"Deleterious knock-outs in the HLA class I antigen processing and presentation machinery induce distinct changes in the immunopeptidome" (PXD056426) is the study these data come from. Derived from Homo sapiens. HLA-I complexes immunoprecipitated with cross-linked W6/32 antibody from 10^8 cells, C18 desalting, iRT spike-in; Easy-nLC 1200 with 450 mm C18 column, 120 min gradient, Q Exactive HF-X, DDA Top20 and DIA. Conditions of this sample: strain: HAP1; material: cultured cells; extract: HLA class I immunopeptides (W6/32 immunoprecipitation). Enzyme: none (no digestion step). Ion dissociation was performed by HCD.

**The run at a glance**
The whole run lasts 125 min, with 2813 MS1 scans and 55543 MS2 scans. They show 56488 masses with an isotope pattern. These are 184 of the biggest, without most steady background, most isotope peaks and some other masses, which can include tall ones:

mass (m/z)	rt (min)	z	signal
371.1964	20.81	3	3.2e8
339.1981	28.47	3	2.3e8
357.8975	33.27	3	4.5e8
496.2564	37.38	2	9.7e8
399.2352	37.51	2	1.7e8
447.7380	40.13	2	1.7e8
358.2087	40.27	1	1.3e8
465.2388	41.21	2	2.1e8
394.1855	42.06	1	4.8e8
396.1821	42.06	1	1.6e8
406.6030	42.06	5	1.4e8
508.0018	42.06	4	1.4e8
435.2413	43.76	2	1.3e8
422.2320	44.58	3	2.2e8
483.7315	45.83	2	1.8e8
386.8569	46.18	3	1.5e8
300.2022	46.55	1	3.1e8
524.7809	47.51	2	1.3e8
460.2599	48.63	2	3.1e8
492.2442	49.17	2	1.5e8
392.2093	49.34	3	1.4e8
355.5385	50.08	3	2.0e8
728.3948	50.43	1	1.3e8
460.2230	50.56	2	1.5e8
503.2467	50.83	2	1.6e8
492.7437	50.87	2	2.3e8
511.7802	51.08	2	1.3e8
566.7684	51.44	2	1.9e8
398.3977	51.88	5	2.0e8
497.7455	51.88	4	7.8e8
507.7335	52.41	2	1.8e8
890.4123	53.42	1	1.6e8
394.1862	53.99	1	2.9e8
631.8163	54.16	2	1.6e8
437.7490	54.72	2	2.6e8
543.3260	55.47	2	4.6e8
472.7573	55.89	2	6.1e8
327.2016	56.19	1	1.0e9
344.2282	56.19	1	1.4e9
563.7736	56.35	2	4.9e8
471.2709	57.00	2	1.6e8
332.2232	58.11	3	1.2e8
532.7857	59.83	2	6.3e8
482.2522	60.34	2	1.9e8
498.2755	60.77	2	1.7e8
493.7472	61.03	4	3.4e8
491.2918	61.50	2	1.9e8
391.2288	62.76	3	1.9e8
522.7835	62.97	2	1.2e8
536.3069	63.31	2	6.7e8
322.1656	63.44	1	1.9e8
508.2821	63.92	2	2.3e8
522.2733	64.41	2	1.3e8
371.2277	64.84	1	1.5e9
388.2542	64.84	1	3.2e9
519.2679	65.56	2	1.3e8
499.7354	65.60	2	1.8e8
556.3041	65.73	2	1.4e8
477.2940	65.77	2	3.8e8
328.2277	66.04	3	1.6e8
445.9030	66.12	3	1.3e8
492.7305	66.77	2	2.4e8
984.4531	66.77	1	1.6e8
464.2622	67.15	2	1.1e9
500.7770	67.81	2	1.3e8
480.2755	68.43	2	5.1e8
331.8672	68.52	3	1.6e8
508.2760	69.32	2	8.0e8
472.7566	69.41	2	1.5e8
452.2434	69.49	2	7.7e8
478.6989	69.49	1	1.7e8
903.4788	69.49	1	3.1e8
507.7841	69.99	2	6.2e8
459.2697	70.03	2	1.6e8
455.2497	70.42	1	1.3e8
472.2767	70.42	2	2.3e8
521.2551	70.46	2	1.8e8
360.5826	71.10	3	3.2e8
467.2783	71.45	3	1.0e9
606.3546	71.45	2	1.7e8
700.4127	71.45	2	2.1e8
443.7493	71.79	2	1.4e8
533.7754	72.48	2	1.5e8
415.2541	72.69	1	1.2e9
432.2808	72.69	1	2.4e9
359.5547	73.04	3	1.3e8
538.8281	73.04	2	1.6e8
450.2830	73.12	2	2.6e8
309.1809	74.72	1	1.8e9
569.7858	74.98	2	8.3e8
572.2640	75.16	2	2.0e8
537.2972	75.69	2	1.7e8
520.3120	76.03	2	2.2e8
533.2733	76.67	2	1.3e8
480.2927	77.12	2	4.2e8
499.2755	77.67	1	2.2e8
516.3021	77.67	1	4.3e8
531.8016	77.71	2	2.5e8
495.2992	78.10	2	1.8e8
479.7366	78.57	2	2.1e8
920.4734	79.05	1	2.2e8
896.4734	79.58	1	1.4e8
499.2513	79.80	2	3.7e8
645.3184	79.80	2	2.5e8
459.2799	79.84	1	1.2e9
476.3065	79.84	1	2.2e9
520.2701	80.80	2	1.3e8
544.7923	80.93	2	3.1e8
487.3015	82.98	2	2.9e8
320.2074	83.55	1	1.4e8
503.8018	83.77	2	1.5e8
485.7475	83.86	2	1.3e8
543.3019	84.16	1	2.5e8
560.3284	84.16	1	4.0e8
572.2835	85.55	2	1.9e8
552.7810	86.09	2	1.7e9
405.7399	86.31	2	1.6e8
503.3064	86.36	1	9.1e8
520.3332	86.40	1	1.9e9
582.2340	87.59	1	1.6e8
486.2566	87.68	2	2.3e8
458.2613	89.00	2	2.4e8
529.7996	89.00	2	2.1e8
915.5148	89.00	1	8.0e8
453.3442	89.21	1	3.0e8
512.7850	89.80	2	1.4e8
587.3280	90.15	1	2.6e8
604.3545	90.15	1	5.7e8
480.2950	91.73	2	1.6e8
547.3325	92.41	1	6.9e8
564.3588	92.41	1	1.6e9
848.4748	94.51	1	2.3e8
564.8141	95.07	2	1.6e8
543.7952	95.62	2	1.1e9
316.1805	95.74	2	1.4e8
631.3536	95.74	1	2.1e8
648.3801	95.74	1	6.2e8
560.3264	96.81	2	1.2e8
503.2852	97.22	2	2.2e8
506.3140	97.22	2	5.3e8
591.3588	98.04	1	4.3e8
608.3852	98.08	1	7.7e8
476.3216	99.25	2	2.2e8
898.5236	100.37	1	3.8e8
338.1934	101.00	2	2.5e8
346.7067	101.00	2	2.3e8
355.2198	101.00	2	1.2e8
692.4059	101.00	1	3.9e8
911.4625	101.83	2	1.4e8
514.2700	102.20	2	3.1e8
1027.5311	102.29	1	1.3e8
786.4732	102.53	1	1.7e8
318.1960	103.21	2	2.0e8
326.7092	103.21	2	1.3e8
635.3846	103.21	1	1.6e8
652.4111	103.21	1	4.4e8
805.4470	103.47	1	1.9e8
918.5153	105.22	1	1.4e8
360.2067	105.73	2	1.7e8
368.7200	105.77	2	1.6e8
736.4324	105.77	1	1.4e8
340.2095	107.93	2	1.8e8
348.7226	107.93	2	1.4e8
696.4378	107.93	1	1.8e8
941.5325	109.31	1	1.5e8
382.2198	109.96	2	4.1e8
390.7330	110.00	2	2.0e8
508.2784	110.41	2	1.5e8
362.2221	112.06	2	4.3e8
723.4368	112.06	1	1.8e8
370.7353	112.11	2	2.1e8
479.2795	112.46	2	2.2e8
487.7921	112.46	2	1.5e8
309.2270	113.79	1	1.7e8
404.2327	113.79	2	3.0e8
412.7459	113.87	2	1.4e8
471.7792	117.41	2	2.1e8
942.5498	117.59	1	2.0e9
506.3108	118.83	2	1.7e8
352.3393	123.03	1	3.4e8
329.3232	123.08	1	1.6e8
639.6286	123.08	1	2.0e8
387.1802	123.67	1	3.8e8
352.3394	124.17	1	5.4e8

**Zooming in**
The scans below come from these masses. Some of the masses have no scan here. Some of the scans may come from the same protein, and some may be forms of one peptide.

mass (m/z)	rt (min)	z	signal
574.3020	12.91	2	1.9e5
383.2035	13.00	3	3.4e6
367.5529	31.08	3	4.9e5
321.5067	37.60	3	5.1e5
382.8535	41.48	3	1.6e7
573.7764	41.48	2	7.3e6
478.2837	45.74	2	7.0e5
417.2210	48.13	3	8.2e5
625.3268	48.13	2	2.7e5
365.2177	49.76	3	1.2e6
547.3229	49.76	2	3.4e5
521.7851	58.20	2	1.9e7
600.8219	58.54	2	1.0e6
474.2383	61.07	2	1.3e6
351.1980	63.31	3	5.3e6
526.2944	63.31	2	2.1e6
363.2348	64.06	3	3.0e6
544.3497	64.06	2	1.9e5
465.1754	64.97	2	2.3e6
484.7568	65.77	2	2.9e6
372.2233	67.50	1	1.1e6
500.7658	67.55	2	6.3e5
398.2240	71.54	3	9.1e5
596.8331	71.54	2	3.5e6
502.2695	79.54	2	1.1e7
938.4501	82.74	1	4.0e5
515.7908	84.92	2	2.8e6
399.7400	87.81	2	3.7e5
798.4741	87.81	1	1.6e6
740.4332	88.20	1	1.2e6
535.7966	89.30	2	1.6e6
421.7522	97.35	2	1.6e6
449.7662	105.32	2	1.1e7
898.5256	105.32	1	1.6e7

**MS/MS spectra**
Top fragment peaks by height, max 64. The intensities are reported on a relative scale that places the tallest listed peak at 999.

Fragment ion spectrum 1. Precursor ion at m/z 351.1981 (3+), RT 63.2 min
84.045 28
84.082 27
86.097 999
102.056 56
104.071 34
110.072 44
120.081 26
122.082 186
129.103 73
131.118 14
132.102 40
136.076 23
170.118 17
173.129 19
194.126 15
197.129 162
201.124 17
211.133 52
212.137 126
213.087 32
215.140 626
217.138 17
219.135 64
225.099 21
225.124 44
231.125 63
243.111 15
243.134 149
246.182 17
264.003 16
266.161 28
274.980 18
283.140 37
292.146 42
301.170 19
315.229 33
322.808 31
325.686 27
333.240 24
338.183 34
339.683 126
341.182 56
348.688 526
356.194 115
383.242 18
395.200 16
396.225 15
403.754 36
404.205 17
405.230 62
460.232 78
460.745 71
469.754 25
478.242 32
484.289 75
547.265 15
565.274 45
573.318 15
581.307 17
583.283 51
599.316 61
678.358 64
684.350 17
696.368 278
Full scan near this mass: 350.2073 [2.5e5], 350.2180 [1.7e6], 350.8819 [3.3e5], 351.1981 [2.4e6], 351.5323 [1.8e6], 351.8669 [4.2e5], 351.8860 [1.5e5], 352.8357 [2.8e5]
Proposed sequence: LELPDKHSL
How sure: 99%
Close rivals: -
Peak labels: imm(L/I) = 86.097 | a2 = 215.140 | y6++ = 348.688 | y6 = 696.368 | b2 = 243.134 | y6-H2O++ = 339.683 | y3 = 356.194 | y4 = 484.289 | b8++ = 460.745 | y6-H2O = 678.358 | y2 = 219.135 | y7++ = 405.230 | y5 = 599.316 | imm(E) = 102.056 | int PDK = 341.182 | int PDKHS = 565.274 | imm(H) = 110.072 | b2-H2O = 225.124 | y1 = 132.102 | y3-H2O = 338.183 | int PDKH = 478.242 | int PD = 213.087 | imm(E-H2O) = 84.045 | int KH = 266.161 | imm(K-NH3) = 84.082 | y8++ = 469.754 | int HS = 225.099 | y2-H2O = 201.124 | y5-H2O = 581.307 | y7-H2O++ = 396.225

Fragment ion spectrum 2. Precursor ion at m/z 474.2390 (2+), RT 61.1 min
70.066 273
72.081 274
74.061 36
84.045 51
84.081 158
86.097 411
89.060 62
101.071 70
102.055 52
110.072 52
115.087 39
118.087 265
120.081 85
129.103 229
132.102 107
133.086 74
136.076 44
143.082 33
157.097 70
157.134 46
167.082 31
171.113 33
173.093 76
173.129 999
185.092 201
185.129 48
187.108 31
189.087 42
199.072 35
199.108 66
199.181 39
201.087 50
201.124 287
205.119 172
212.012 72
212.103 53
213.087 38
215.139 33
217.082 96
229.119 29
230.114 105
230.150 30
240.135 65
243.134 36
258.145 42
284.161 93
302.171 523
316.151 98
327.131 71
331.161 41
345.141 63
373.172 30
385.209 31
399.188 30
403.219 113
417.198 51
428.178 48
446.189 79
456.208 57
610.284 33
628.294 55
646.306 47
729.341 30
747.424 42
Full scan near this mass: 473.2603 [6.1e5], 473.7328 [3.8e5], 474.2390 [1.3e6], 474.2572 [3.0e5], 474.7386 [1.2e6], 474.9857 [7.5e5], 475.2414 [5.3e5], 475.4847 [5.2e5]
Proposed sequence: no peptide assigned

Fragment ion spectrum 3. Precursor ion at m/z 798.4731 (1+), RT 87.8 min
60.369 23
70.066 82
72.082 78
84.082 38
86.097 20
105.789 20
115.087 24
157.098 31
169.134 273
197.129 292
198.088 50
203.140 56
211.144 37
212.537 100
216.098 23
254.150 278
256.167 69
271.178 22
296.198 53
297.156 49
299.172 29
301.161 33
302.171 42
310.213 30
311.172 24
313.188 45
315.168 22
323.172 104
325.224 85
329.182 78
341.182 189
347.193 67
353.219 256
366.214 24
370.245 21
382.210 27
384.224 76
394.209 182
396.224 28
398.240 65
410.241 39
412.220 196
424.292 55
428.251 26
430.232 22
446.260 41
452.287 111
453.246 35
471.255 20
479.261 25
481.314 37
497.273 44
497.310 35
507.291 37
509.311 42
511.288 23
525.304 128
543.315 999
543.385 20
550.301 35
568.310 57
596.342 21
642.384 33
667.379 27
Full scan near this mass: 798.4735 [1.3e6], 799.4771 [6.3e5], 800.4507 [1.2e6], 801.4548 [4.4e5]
Proposed sequence: VGVPVGSAL
How sure: 99%
Close rivals: -
Peak labels: y6 = 543.315 | int VP = 197.129 | int GVP = 254.150 | int VP-CO = 169.134 | b4 = 353.219 | int PVGSA = 412.220 | int PVGS = 341.182 | y6-H2O = 525.304 | b5 = 452.287 | a4 = 325.224 | imm(P) = 70.066 | imm(V) = 72.082 | y4-H2O = 329.182 | b3 = 256.167 | y4 = 347.193 | y2 = 203.140 | a5 = 424.292 | int VPV = 296.198 | int GSA-H2O = 198.088 | b6 = 509.311 | y5 = 446.260 | a6 = 481.314 | y7 = 642.384 | b2 = 157.098 | b8 = 667.379 | y5-H2O = 428.251 | int GSA = 216.098 | int VGSA = 315.168 | b7 = 596.342 | imm(L/I) = 86.097

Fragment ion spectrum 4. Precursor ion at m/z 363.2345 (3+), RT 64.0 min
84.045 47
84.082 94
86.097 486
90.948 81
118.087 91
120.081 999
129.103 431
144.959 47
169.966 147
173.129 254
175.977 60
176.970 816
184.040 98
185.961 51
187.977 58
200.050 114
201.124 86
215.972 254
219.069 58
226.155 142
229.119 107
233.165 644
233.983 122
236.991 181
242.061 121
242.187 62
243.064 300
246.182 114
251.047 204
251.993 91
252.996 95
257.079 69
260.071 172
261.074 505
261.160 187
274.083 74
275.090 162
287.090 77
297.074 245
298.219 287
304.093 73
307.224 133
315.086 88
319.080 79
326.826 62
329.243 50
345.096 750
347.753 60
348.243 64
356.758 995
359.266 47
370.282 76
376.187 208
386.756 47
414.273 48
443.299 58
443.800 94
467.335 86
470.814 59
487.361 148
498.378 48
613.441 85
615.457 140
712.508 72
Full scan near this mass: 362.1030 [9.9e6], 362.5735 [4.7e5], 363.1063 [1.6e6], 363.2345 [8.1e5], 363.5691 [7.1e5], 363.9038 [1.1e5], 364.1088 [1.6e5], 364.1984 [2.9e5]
Proposed sequence: FIDPKKIKV
How sure: 99%
Close rivals: -
Peak labels: imm(F) = 120.081 | y6++ = 356.758 | a2 = 233.165 | imm(L/I) = 86.097 | b3 = 376.187 | b2 = 261.160 | y4 = 487.361 | y5 = 615.457 | y2 = 246.182 | imm(K-NH3) = 84.082 | y1 = 118.087 | int PKKI = 467.335 | int KKI = 370.282 | y6 = 712.508 | y6-NH3++ = 348.243 | y8++ = 470.814 | int KKIK = 498.378 | y7++ = 414.273 | y3 = 359.266

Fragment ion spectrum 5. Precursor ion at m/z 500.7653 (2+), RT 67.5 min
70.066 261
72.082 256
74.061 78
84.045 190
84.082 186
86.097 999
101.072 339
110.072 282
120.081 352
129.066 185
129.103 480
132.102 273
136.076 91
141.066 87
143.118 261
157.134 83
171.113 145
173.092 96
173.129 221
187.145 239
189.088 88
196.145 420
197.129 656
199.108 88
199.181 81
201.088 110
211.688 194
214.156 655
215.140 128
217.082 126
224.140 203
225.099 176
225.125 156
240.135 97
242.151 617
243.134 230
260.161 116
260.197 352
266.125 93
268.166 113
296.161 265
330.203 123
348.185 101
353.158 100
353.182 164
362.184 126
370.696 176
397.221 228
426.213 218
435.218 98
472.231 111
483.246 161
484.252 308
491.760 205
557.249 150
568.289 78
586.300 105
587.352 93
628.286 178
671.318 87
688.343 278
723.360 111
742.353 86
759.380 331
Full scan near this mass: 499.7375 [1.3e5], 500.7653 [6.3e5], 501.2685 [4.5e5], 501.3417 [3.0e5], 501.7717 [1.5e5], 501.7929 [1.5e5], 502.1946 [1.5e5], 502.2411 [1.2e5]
Proposed sequence: QLAGFSHQI
How sure: 98%
Close rivals: -
Peak labels: imm(L/I) = 86.097 | a2 = 214.156 | b2 = 242.151 | imm(F) = 120.081 | a1 = 101.072 | y7 = 759.380 | y4 = 484.252 | imm(H) = 110.072 | y6 = 688.343 | y1 = 132.102 | b3-NH3 = 296.161 | y2-NH3 = 243.134 | y3 = 397.221 | b8-H2O++ = 426.213 | precursor-H2O++ = 491.760 | b2-H2O = 224.140 | imm(Q-NH3) = 84.045 | int AG = 129.066 | int SH = 225.099 | b4-NH3 = 353.182 | b2-NH3 = 225.125 | b7-H2O++ = 362.184 | y2 = 260.161 | b7-H2O = 723.360 | b6-H2O = 586.300 | int SHQ = 353.158 | b8++ = 435.218 | int HQ = 266.125 | y6-NH3 = 671.318 | y7-NH3 = 742.353

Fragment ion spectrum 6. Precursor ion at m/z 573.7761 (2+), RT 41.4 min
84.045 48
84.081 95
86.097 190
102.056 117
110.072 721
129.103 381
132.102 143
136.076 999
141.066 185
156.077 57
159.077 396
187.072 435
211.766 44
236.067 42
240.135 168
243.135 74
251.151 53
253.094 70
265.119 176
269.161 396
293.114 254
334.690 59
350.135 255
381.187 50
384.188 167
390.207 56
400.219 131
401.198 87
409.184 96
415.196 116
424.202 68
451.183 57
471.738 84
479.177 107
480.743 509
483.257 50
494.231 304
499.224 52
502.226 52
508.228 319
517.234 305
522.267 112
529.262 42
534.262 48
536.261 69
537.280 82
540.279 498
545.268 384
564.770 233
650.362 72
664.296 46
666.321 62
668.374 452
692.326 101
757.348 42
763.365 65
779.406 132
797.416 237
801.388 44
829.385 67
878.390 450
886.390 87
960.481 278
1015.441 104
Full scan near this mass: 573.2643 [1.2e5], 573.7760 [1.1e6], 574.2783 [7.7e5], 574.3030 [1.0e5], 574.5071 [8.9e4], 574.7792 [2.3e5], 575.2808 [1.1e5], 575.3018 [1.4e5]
Proposed sequence: GEYEKGVDHL
How sure: 99%
Close rivals: -
Peak labels: imm(Y) = 136.076 | imm(H) = 110.072 | y8++ = 480.743 | y5 = 540.279 | y6 = 668.374 | b8 = 878.390 | b2 = 187.072 | a2 = 159.077 | y2 = 269.161 | y9++ = 545.268 | b9++ = 508.228 | y8 = 960.481 | b3 = 350.135 | int EY = 293.114 | y7 = 797.416 | precursor-H2O++ = 564.770 | imm(L/I) = 86.097 | int EY-CO = 265.119 | y3 = 384.188 | y1 = 132.102 | y7-H2O = 779.406 | int KGVD = 400.219 | imm(E) = 102.056 | y5-H2O = 522.267 | b4 = 479.177 | b9 = 1015.441 | int GVDH = 409.184 | imm(K-NH3) = 84.081 | y8-H2O++ = 471.738 | y6-H2O = 650.362 | int DH = 253.094 | y9-H2O++ = 536.261 | b7 = 763.365 | y6++ = 334.690 | a4 = 451.183 | y7-H2O++ = 390.207 | y2-H2O = 251.151 | b9-H2O++ = 499.224 | y4 = 483.257 | imm(E-H2O) = 84.045 | b6 = 664.296

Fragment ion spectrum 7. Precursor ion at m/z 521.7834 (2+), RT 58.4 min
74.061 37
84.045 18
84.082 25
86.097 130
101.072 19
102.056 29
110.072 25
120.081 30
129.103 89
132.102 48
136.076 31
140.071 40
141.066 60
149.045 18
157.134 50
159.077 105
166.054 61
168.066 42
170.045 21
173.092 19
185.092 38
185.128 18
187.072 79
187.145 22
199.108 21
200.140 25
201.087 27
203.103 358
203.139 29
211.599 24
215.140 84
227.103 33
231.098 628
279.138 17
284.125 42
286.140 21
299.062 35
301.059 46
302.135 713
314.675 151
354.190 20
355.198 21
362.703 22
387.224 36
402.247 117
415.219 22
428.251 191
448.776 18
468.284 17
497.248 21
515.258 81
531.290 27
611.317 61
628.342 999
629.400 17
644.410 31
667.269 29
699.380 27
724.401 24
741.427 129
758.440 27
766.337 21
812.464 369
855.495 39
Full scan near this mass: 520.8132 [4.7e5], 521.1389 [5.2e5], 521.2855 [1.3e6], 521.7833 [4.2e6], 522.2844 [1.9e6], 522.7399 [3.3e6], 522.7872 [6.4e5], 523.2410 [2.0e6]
Proposed sequence: TEALPENRL
How sure: 99%
Close rivals: -
Peak labels: y5 = 628.342 | b3 = 302.135 | b2 = 231.098 | y7 = 812.464 | a2 = 203.103 | y5++ = 314.675 | imm(L/I) = 86.097 | y6 = 741.427 | y3 = 402.247 | y5-NH3 = 611.317 | int AL-CO = 157.134 | y1 = 132.102 | b3-H2O = 284.125 | a1 = 74.061 | a4 = 387.224 | int PE = 227.103 | imm(E) = 102.056 | y4 = 531.290 | int EA = 201.087 | y6-NH3 = 724.401 | b4 = 415.219 | y6-NH3++ = 362.703 | int PE-CO = 199.108 | int PENR = 497.248 | int EA-CO = 173.092 | int AL = 185.128 | imm(E-H2O) = 84.045

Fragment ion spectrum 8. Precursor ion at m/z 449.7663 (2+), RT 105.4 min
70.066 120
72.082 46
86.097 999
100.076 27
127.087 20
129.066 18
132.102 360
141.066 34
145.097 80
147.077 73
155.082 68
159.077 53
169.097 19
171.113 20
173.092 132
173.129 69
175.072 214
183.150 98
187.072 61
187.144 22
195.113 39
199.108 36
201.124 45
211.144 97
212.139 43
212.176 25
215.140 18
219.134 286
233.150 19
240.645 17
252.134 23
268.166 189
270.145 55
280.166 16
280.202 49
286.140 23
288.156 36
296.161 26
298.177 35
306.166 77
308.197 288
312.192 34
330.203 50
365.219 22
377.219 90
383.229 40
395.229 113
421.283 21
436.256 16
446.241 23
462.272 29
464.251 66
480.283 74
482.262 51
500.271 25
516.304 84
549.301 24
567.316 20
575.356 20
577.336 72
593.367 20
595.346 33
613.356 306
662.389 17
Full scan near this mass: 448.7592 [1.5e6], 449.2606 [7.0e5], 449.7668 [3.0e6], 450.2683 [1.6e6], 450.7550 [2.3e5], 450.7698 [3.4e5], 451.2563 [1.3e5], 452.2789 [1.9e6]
Proposed sequence: ATIPPISSL
How sure: 99%
Close rivals: -
Peak labels: imm(L/I) = 86.097 | y1 = 132.102 | y6 = 613.356 | int IPP = 308.197 | y2 = 219.134 | int SS = 175.072 | b3-H2O = 268.166 | b2 = 173.092 | imm(P) = 70.066 | int PPIS = 395.229 | int IP-CO = 183.150 | int IP = 211.144 | y5 = 516.304 | a2 = 145.097 | y3 = 306.166 | b5 = 480.283 | int SS-CO = 147.077 | b2-H2O = 155.082 | int PPISS = 482.262 | y2-H2O = 201.124 | b4 = 383.229 | int PP = 195.113 | y3-H2O = 288.156 | int PIS = 298.177 | int TIP = 312.192 | y6-H2O = 595.346 | b5-H2O = 462.272 | int TI-CO = 187.144 | b4-H2O = 365.219 | int IPPI = 421.283 | b6 = 593.367 | b6-H2O = 575.356 | int TI = 215.140 | b7-H2O = 662.389 | int PIS-H2O = 280.166

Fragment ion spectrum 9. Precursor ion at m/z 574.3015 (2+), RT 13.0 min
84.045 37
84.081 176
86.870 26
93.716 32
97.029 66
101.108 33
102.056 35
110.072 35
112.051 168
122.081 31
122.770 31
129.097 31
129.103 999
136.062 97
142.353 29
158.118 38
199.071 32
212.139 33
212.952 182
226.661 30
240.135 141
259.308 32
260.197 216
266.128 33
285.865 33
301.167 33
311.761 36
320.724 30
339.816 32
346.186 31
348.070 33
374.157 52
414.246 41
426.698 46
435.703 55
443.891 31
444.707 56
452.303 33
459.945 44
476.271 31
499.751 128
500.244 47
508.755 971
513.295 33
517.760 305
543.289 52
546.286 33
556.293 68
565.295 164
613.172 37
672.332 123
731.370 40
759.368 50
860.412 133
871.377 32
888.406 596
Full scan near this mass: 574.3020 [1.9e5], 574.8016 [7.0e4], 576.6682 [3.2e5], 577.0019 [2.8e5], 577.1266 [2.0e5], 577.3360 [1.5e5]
Proposed sequence: REKEESEKL
How sure: 99%
Close rivals: -
Peak labels: b8++ = 508.755 | b7 = 888.406 | y2 = 260.197 | imm(K-NH3) = 84.081 | precursor-H2O++ = 565.295 | a7 = 860.412 | b8-H2O++ = 499.751 | b5 = 672.332 | b7++ = 444.707 | b7-H2O++ = 435.703 | b4 = 543.289 | b6 = 759.368 | b8-NH3++ = 500.244 | b3 = 414.246 | a6 = 731.370 | imm(E-H2O) = 84.045 | imm(E) = 102.056 | imm(K) = 101.108 | b7-NH3 = 871.377 | y4 = 476.271

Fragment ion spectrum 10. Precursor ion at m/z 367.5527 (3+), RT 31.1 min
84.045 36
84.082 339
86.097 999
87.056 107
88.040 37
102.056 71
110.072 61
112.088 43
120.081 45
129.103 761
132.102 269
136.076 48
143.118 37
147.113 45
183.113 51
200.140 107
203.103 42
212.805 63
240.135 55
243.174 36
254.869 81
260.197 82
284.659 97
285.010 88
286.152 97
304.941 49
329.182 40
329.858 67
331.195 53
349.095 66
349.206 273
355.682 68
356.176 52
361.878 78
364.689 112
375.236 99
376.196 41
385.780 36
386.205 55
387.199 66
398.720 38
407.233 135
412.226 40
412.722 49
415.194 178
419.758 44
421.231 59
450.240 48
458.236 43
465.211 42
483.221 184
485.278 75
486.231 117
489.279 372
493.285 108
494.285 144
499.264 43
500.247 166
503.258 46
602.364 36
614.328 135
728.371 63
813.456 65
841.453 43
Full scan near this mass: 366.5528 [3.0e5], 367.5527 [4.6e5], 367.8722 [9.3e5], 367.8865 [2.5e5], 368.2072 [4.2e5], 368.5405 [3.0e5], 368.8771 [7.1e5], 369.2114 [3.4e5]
Proposed sequence: REEAKNIKL
How sure: 99%
Close rivals: -
Peak labels: imm(L/I) = 86.097 | imm(K-NH3) = 84.082 | y1 = 132.102 | b3 = 415.194 | b5 = 614.328 | b4 = 486.231 | b6++ = 364.689 | imm(N) = 87.056 | b2 = 286.152 | y2 = 260.197 | precursor-NH3+++ = 361.878 | b8++ = 485.278 | imm(E) = 102.056 | b6-H2O++ = 355.682 | a3 = 387.199 | a7 = 813.456 | b6 = 728.371 | b7++ = 421.231 | b6-NH3++ = 356.176 | b7-NH3++ = 412.722 | b7 = 841.453 | imm(R-NH3) = 112.088 | a4 = 458.236 | int EAK = 329.182 | b7-H2O++ = 412.226 | y2-NH3 = 243.174 | imm(E-H2O) = 84.045

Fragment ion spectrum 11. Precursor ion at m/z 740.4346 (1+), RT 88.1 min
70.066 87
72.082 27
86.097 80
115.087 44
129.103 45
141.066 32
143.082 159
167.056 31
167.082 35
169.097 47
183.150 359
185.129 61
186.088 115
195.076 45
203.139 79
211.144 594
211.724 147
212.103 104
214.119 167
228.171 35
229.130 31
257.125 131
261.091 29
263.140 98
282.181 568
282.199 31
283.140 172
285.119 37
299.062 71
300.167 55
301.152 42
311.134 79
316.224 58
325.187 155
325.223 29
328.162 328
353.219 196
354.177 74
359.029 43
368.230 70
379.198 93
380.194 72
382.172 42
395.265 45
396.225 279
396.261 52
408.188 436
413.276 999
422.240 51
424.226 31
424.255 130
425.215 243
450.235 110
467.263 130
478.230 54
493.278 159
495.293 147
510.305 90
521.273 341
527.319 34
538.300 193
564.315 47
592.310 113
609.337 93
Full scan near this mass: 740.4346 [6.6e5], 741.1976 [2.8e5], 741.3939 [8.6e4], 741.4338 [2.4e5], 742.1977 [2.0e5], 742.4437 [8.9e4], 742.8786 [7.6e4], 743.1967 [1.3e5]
Proposed sequence: AAANPLAL
How sure: 99%
Close rivals: -
Peak labels: y4 = 413.276 | int PL = 211.144 | int PLA = 282.181 | b5-NH3 = 408.188 | int PL-CO = 183.150 | b6-NH3 = 521.273 | b4 = 328.162 | int ANPL = 396.225 | b5 = 425.215 | b6 = 538.300 | int ANP = 283.140 | b3 = 214.119 | b2 = 143.082 | int NPL = 325.187 | int AAN = 257.125 | int AN = 186.088 | b7-NH3 = 592.310 | int NP = 212.103 | b7 = 609.337 | a6 = 510.305 | imm(P) = 70.066 | imm(L/I) = 86.097 | b4-NH3 = 311.134 | y2 = 203.139 | int AANP = 354.177 | y2-H2O = 185.129 | y3 = 316.224 | a4 = 300.167 | y4-H2O = 395.265 | a2 = 115.087 | y5 = 527.319

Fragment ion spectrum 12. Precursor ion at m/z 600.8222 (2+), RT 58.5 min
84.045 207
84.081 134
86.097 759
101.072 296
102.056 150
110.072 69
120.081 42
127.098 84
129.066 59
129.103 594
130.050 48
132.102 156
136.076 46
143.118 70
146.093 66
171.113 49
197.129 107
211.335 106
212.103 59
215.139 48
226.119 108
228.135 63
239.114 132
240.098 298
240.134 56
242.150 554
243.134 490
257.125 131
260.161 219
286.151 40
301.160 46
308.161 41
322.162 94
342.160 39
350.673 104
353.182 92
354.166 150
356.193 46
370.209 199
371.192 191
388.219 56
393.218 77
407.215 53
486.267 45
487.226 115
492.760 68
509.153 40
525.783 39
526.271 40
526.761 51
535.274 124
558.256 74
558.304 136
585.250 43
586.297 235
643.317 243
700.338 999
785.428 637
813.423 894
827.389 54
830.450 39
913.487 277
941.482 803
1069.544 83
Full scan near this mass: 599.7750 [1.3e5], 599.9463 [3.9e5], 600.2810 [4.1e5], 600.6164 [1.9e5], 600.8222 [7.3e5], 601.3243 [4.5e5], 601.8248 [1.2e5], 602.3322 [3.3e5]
Proposed sequence: RESNVGGIQQL
How sure: 99%
Close rivals: -
Peak labels: b7 = 700.338 | b8 = 813.423 | b9 = 941.482 | imm(L/I) = 86.097 | a8 = 785.428 | y2-H2O = 242.150 | y2-NH3 = 243.134 | imm(Q) = 101.072 | a9 = 913.487 | b6 = 643.317 | b5 = 586.297 | y2 = 260.161 | imm(E-H2O) = 84.045 | y3-H2O = 370.209 | y3-NH3 = 371.192 | y1 = 132.102 | imm(E) = 102.056 | a5 = 558.304 | int QQ = 257.125 | b10++ = 535.274 | b4 = 487.226 | b7++ = 350.673 | b6++ = 322.162 | b10 = 1069.544 | int GI-CO = 143.118 | int GGI = 228.135 | y3 = 388.219 | b8++ = 407.215 | b10-NH3++ = 526.761 | int GI = 171.113 | int GGIQ = 356.193 | b10-H2O++ = 526.271 | b2 = 286.151 | b7-NH3++ = 342.160

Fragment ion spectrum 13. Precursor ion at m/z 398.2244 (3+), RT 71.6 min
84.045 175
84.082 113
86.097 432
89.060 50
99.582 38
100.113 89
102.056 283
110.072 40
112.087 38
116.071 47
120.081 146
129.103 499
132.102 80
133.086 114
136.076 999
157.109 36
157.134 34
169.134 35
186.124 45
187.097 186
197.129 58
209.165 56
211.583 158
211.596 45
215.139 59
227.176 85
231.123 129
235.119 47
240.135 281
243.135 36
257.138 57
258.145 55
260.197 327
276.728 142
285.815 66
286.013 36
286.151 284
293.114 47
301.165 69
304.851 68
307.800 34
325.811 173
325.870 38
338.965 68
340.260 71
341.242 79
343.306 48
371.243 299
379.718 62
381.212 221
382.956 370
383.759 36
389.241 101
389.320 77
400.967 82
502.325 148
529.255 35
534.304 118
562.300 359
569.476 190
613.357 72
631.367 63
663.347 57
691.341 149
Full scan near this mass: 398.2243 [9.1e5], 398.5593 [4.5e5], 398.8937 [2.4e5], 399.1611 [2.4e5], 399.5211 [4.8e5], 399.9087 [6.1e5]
Proposed sequence: REIYELEKL
How sure: 99%
Close rivals: -
Peak labels: imm(Y) = 136.076 | imm(L/I) = 86.097 | b4 = 562.300 | y2 = 260.197 | a3 = 371.243 | b2 = 286.151 | imm(E) = 102.056 | imm(E-H2O) = 84.045 | b5 = 691.341 | y4 = 502.325 | a4 = 534.304 | imm(K-NH3) = 84.082 | y3 = 389.241 | y1 = 132.102 | y5-H2O = 613.357 | y5 = 631.367 | a5 = 663.347 | imm(R-NH3) = 112.087

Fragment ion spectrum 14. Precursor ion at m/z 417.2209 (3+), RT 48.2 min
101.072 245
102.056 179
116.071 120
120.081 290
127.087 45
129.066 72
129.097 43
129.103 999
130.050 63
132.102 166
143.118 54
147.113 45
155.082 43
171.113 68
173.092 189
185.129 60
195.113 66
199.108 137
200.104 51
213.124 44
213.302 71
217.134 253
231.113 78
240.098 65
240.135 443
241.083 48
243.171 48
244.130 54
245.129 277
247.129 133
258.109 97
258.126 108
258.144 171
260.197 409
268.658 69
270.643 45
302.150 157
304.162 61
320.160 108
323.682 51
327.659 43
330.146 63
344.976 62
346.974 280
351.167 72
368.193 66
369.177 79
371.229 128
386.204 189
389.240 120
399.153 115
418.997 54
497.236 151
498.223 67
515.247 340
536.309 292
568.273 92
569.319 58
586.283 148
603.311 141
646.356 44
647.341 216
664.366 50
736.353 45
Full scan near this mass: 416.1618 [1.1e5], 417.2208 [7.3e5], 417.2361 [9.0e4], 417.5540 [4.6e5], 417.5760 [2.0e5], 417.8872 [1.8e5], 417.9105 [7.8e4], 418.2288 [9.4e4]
Proposed sequence: KEQEAQFEKL
How sure: 99%
Close rivals: -
Peak labels: b2-H2O = 240.135 | y2 = 260.197 | b4 = 515.247 | y4 = 536.309 | imm(F) = 120.081 | imm(Q) = 101.072 | y5-NH3 = 647.341 | b3 = 386.204 | imm(E) = 102.056 | b2 = 258.144 | y1 = 132.102 | b4-H2O = 497.236 | b5 = 586.283 | y3-H2O = 371.229 | y3 = 389.240 | b4++ = 258.126 | int EQ = 258.109 | b5-H2O = 568.273 | b3-NH3 = 369.177 | y4++ = 268.658 | b4-NH3 = 498.223 | b3-H2O = 368.193 | int EQ-H2O = 240.098 | y5-H2O++ = 323.682 | int AQ = 200.104 | y5 = 664.366 | y2-NH3 = 243.171 | y5-H2O = 646.356

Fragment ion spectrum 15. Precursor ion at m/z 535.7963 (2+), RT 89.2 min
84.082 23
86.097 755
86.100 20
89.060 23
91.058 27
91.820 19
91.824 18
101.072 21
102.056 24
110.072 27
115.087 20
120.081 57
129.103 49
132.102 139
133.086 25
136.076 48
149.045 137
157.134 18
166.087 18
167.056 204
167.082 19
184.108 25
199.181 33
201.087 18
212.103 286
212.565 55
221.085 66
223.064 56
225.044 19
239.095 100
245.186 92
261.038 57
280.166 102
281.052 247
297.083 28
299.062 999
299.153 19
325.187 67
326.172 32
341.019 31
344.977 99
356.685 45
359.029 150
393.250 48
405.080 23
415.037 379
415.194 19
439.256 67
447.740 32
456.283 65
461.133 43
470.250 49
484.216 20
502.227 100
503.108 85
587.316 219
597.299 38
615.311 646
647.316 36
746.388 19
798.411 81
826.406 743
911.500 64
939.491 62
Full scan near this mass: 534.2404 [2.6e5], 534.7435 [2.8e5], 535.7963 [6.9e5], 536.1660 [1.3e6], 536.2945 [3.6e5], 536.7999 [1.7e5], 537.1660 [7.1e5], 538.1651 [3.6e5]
Proposed sequence: REESLPNLL
How sure: 99%
Close rivals: -
Peak labels: imm(L/I) = 86.097 | b7 = 826.406 | b5 = 615.311 | a5 = 587.316 | y1 = 132.102 | b4 = 502.227 | y2 = 245.186 | a7 = 798.411 | y4-NH3 = 439.256 | int LPN = 325.187 | y4 = 456.283 | a8 = 911.500 | b8 = 939.491 | b8++ = 470.250 | b6++ = 356.685 | b5-H2O = 597.299 | imm(E) = 102.056 | b4-H2O = 484.216 | b3 = 415.194 | b5-H2O++ = 299.153

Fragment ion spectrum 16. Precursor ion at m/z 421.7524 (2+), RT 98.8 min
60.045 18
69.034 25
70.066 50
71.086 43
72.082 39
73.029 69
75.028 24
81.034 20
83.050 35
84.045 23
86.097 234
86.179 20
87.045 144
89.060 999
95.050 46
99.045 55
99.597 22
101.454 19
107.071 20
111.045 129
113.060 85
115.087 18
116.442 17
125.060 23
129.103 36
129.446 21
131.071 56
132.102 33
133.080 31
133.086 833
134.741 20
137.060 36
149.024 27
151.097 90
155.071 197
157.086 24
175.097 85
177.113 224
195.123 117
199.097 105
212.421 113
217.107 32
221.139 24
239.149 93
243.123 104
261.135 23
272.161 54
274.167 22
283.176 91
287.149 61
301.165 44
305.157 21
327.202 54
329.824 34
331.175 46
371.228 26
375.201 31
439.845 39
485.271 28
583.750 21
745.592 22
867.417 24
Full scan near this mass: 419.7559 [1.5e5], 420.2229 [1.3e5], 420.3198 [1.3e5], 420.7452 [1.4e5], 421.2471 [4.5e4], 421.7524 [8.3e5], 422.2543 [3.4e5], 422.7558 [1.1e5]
Proposed sequence: unknown

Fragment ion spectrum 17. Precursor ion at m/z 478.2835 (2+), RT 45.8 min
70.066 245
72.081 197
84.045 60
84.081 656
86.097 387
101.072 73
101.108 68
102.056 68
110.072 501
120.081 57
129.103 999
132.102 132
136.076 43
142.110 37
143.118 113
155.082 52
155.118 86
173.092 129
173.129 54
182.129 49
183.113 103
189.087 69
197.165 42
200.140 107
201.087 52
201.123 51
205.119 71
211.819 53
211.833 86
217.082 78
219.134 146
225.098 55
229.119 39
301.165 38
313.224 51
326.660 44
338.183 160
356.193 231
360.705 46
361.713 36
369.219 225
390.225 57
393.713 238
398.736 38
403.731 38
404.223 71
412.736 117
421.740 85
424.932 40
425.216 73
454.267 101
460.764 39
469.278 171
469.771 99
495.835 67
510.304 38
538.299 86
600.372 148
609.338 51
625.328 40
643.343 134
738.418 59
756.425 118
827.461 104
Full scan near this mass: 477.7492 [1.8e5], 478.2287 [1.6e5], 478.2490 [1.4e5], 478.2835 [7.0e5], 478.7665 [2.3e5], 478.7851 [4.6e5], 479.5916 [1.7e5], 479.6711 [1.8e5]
Proposed sequence: KAISSIHSL
How sure: 99%
Close rivals: -
Peak labels: imm(K-NH3) = 84.081 | imm(H) = 110.072 | imm(L/I) = 86.097 | y3 = 356.193 | b7++ = 369.219 | y4 = 469.278 | y3-H2O = 338.183 | b6 = 600.372 | y2 = 219.134 | y6 = 643.343 | y1 = 132.102 | y7 = 756.425 | b8++ = 412.736 | b2 = 200.140 | y8 = 827.461 | b2-NH3 = 183.113 | precursor-NH3++ = 469.771 | y5-H2O = 538.299 | int SSIH = 425.216 | b8-NH3++ = 404.223 | a1 = 101.108 | y7-H2O = 738.418 | int HS = 225.098 | y2-H2O = 201.123 | b3 = 313.224 | b2-H2O = 182.129 | b7-NH3++ = 360.705 | y6-H2O = 625.328 | b8-H2O++ = 403.731

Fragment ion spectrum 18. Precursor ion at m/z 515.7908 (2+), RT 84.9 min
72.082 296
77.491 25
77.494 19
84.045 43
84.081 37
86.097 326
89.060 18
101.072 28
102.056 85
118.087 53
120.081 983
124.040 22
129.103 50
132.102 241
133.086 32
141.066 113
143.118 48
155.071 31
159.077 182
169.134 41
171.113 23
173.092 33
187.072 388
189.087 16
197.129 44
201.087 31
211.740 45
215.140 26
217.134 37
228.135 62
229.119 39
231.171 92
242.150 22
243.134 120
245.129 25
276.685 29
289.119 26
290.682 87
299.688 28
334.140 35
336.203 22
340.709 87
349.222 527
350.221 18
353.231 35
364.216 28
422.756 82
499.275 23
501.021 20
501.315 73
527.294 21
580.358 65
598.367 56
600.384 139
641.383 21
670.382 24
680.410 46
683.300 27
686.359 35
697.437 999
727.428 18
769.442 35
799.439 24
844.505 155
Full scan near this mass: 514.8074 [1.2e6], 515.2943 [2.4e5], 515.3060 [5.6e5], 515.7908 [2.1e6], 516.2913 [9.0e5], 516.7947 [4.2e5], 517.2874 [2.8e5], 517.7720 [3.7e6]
Proposed sequence: GEFPVRVQV
How sure: 99%
Close rivals: -
Peak labels: y6 = 697.437 | imm(F) = 120.081 | y6++ = 349.222 | b2 = 187.072 | imm(V) = 72.082 | a2 = 159.077 | y7 = 844.505 | y5 = 600.384 | y6-NH3++ = 340.709 | imm(E) = 102.056 | y7++ = 422.756 | y4 = 501.315 | int PVRVQ = 580.358 | y2-H2O = 228.135 | y1 = 118.087 | y6-NH3 = 680.410 | int PV = 197.129 | imm(E-H2O) = 84.045 | int PV-CO = 169.134 | y2-NH3 = 229.119 | int FP-CO = 217.134 | b3 = 334.140 | b6 = 686.359 | int PVR = 353.231 | imm(Q) = 101.072 | int FP = 245.129

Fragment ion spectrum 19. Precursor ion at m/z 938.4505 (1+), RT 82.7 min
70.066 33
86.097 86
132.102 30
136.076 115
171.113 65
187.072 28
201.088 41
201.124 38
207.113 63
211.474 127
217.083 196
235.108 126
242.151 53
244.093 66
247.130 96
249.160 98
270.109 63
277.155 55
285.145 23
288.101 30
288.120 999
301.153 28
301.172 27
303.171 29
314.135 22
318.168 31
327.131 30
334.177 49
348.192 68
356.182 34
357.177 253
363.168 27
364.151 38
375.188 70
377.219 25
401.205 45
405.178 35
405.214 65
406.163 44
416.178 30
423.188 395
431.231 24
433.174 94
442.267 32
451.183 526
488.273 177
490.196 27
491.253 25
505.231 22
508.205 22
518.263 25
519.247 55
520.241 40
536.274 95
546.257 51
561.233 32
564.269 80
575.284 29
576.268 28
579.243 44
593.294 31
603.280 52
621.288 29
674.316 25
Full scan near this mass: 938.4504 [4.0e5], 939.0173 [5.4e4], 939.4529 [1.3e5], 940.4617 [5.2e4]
Proposed sequence: SEAYIGADI
How sure: 99%
Close rivals: -
Peak labels: b3 = 288.120 | b4 = 451.183 | a4 = 423.188 | y4-H2O = 357.177 | b2 = 217.083 | y5 = 488.273 | int AY = 235.108 | imm(Y) = 136.076 | int YI-CO = 249.160 | y2 = 247.130 | a5 = 536.274 | b4-H2O = 433.174 | imm(L/I) = 86.097 | b5 = 564.269 | y4 = 375.188 | int AYI = 348.192 | int GAD = 244.093 | int IG = 171.113 | int AYIG = 405.214 | int AY-CO = 207.113 | int YI = 277.155 | int IGA = 242.151 | b6-H2O = 603.280 | b5-H2O = 546.257 | int YIG = 334.177 | int EA = 201.088 | int EAY = 364.151 | a6 = 593.294 | y3 = 318.168 | y1 = 132.102 | b6 = 621.288 | int AD = 187.072 | b7-H2O = 674.316

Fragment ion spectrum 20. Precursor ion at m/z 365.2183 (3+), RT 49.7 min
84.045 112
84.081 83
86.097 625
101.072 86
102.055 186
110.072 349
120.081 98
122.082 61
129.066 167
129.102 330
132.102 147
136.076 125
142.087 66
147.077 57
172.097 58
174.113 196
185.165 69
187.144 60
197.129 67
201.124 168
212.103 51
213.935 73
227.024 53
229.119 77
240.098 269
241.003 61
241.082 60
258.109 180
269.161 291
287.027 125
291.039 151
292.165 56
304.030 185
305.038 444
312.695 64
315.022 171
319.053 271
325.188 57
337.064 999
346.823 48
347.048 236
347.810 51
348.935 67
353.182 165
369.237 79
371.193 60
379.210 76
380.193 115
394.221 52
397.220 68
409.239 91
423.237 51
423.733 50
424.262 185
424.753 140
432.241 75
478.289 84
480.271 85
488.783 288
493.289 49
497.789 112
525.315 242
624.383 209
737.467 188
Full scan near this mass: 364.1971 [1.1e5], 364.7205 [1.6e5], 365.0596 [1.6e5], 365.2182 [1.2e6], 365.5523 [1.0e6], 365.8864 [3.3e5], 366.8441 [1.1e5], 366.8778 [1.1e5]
Proposed sequence: VEQLVKQHL
How sure: 99%
Close rivals: -
Peak labels: imm(L/I) = 86.097 | imm(H) = 110.072 | y2 = 269.161 | y8-H2O++ = 488.783 | y4 = 525.315 | y5 = 624.383 | y6 = 737.467 | imm(E) = 102.055 | a2 = 201.124 | int EQL-H2O = 353.182 | y1 = 132.102 | y7-NH3++ = 424.753 | y3-NH3 = 380.193 | imm(E-H2O) = 84.045 | y8++ = 497.789 | imm(Q) = 101.072 | imm(K-NH3) = 84.081 | y6++ = 369.237 | b2 = 229.119 | y3-H2O = 379.210 | y3 = 397.220 | y5++ = 312.695 | int EQL = 371.193 | int KQH = 394.221 | int VKQH = 493.289

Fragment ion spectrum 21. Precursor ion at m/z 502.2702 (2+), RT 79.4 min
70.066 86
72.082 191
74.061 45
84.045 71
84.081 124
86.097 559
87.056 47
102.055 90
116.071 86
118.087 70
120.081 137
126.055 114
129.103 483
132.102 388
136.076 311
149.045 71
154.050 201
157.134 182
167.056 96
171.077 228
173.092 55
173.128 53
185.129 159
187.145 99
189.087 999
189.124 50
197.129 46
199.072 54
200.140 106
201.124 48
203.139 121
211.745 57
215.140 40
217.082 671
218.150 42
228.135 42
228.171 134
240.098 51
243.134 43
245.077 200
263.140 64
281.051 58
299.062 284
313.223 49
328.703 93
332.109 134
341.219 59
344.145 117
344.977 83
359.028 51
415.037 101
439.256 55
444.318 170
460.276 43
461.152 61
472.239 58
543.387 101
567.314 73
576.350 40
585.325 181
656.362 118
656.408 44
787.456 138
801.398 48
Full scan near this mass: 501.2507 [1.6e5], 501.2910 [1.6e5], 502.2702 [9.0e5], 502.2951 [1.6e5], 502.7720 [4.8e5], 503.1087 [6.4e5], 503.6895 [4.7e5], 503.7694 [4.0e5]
Proposed sequence: SEDEVKLAL
How sure: 99%
Close rivals: -
Peak labels: a2 = 189.087 | b2 = 217.082 | imm(L/I) = 86.097 | y1 = 132.102 | int ED = 245.077 | imm(V) = 72.082 | y4 = 444.318 | y2-H2O = 185.129 | y7 = 787.456 | int VK = 228.171 | b3 = 332.109 | imm(K-NH3) = 84.081 | y2 = 203.139 | int DEV = 344.145 | y5 = 543.387 | imm(E) = 102.055 | imm(E-H2O) = 84.045 | b4 = 461.152 | int DEVK = 472.239 | b2-H2O = 199.072 | int KLA = 313.223 | b7 = 801.398

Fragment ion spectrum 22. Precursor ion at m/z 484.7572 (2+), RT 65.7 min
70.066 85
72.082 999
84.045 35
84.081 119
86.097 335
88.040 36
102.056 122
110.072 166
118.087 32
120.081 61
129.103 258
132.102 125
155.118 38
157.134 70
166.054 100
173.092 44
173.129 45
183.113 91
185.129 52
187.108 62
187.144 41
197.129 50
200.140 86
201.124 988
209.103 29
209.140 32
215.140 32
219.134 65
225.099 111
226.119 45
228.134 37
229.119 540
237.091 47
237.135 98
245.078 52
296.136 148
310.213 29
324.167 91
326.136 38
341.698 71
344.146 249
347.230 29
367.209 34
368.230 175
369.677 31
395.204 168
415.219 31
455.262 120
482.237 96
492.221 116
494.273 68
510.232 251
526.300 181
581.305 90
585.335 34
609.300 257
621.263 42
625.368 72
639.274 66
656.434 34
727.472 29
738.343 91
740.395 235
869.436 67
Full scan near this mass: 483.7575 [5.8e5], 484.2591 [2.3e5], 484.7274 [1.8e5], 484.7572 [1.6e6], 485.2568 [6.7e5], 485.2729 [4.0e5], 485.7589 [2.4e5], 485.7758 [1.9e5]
Proposed sequence: VEDVASHVL
How sure: 99%
Close rivals: -
Peak labels: imm(V) = 72.082 | a2 = 201.124 | b2 = 229.119 | imm(L/I) = 86.097 | b3 = 344.146 | y7 = 740.395 | y5 = 526.300 | y3 = 368.230 | int VASH = 395.204 | imm(H) = 110.072 | int ASH = 296.136 | y1 = 132.102 | imm(E) = 102.056 | y4 = 455.262 | int SH = 225.099 | int HV = 237.135 | int SHV = 324.167 | b7 = 738.343 | y6 = 625.368 | y8 = 869.436 | int ED = 245.078 | b3-H2O = 326.136 | y4++ = 228.134 | imm(D) = 88.040 | imm(E-H2O) = 84.045 | int HV-CO = 209.140 | b7++ = 369.677

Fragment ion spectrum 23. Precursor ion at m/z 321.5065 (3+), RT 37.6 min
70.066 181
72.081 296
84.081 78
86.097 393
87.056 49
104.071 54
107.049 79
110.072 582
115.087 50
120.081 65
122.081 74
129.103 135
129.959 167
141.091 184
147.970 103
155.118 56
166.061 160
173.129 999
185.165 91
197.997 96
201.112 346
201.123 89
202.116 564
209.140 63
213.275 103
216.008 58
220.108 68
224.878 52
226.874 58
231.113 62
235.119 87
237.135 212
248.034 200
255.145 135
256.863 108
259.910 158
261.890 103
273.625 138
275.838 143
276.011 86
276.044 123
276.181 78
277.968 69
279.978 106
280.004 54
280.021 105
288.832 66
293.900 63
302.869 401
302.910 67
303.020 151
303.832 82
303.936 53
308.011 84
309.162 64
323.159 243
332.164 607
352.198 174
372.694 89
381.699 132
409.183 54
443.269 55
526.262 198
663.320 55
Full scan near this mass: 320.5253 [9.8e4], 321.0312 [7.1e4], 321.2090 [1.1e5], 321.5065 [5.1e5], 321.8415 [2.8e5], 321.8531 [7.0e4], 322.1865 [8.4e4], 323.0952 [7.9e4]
Proposed sequence: SLVHSSPHV
How sure: 99%
Close rivals: -
Peak labels: a2 = 173.129 | y6++ = 332.164 | imm(H) = 110.072 | imm(L/I) = 86.097 | imm(V) = 72.081 | y6-H2O++ = 323.159 | y2-H2O = 237.135 | y5 = 526.262 | imm(P) = 70.066 | y3 = 352.198 | y2 = 255.145 | y7++ = 381.699 | b2 = 201.123 | y7-H2O++ = 372.694 | int PH = 235.119 | y6 = 663.320 | int HSSP = 409.183

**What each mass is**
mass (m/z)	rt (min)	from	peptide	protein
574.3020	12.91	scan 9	REKEESEKL	TCHP
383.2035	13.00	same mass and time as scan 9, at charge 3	REKEESEKL	TCHP
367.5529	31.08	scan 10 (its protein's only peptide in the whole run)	REEAKNIKL	TRMT10C (rests on one peptide)
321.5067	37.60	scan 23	SLVHSSPHV	PTGFRN
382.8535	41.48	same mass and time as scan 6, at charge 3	GEYEKGVDHL	TOMM20
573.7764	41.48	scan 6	GEYEKGVDHL	TOMM20
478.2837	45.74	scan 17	KAISSIHSL	KNTC1
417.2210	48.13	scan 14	KEQEAQFEKL	CTNND1
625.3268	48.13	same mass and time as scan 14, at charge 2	KEQEAQFEKL	CTNND1
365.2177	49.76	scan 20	VEQLVKQHL	KNTC1
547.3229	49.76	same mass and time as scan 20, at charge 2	VEQLVKQHL	KNTC1
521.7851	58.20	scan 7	TEALPENRL	KNTC1
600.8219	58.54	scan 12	RESNVGGIQQL	CHD9
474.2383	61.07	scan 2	no label	-
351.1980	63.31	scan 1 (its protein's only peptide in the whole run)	LELPDKHSL	RPL7L1 (rests on one peptide)
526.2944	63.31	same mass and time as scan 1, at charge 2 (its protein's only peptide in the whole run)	LELPDKHSL	RPL7L1 (rests on one peptide)
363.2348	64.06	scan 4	FIDPKKIKV	DDX19A (or a close relative)
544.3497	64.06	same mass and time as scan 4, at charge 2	FIDPKKIKV	DDX19A (or a close relative)
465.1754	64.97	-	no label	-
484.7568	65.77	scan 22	VEDVASHVL	MMS22L
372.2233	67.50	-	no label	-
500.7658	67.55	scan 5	QLAGFSHQI	KNTC1
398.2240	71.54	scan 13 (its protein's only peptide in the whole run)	REIYELEKL	MALSU1 (rests on one peptide)
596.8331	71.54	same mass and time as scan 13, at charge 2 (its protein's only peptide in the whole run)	REIYELEKL	MALSU1 (rests on one peptide)
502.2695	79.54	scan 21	SEDEVKLAL	HNRNPH1
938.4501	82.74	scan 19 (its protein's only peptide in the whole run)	SEAYIGADI	CDC16 (rests on one peptide)
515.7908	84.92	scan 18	GEFPVRVQV	YEATS2
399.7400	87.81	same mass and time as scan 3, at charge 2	VGVPVGSAL	YEATS2
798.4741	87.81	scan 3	VGVPVGSAL	YEATS2
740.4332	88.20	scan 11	AAANPLAL	CHD9
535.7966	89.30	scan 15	REESLPNLL	KLHL12
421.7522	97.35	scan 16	no label	-
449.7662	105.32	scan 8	ATIPPISSL	MMS22L
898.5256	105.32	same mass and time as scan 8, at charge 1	ATIPPISSL	MMS22L

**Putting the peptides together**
- Scans 3 and 18: 2 peptides of YEATS domain-containing protein 2 (YEATS2, Q9ULM3). These scans cover residues 283-291 and 651-659 of its 1422 residues.
- Scans 5, 7, 17 and 20: 4 peptides of Kinetochore-associated protein 1 (KNTC1, P50748). These scans cover residues 392-400, 815-823, 2000-2008 and 2116-2124 of its 2209 residues.
- Scans 8 and 22: 2 peptides of Protein MMS22-like (MMS22L, Q6ZRQ5). These scans cover residues 544-552 and 1057-1065 of its 1243 residues.
- Scans 11 and 12: 2 peptides of Chromodomain-helicase-DNA-binding protein 9 (CHD9, Q3L8U1). These scans cover residues 1337-1347 and 2786-2793 of its 2897 residues.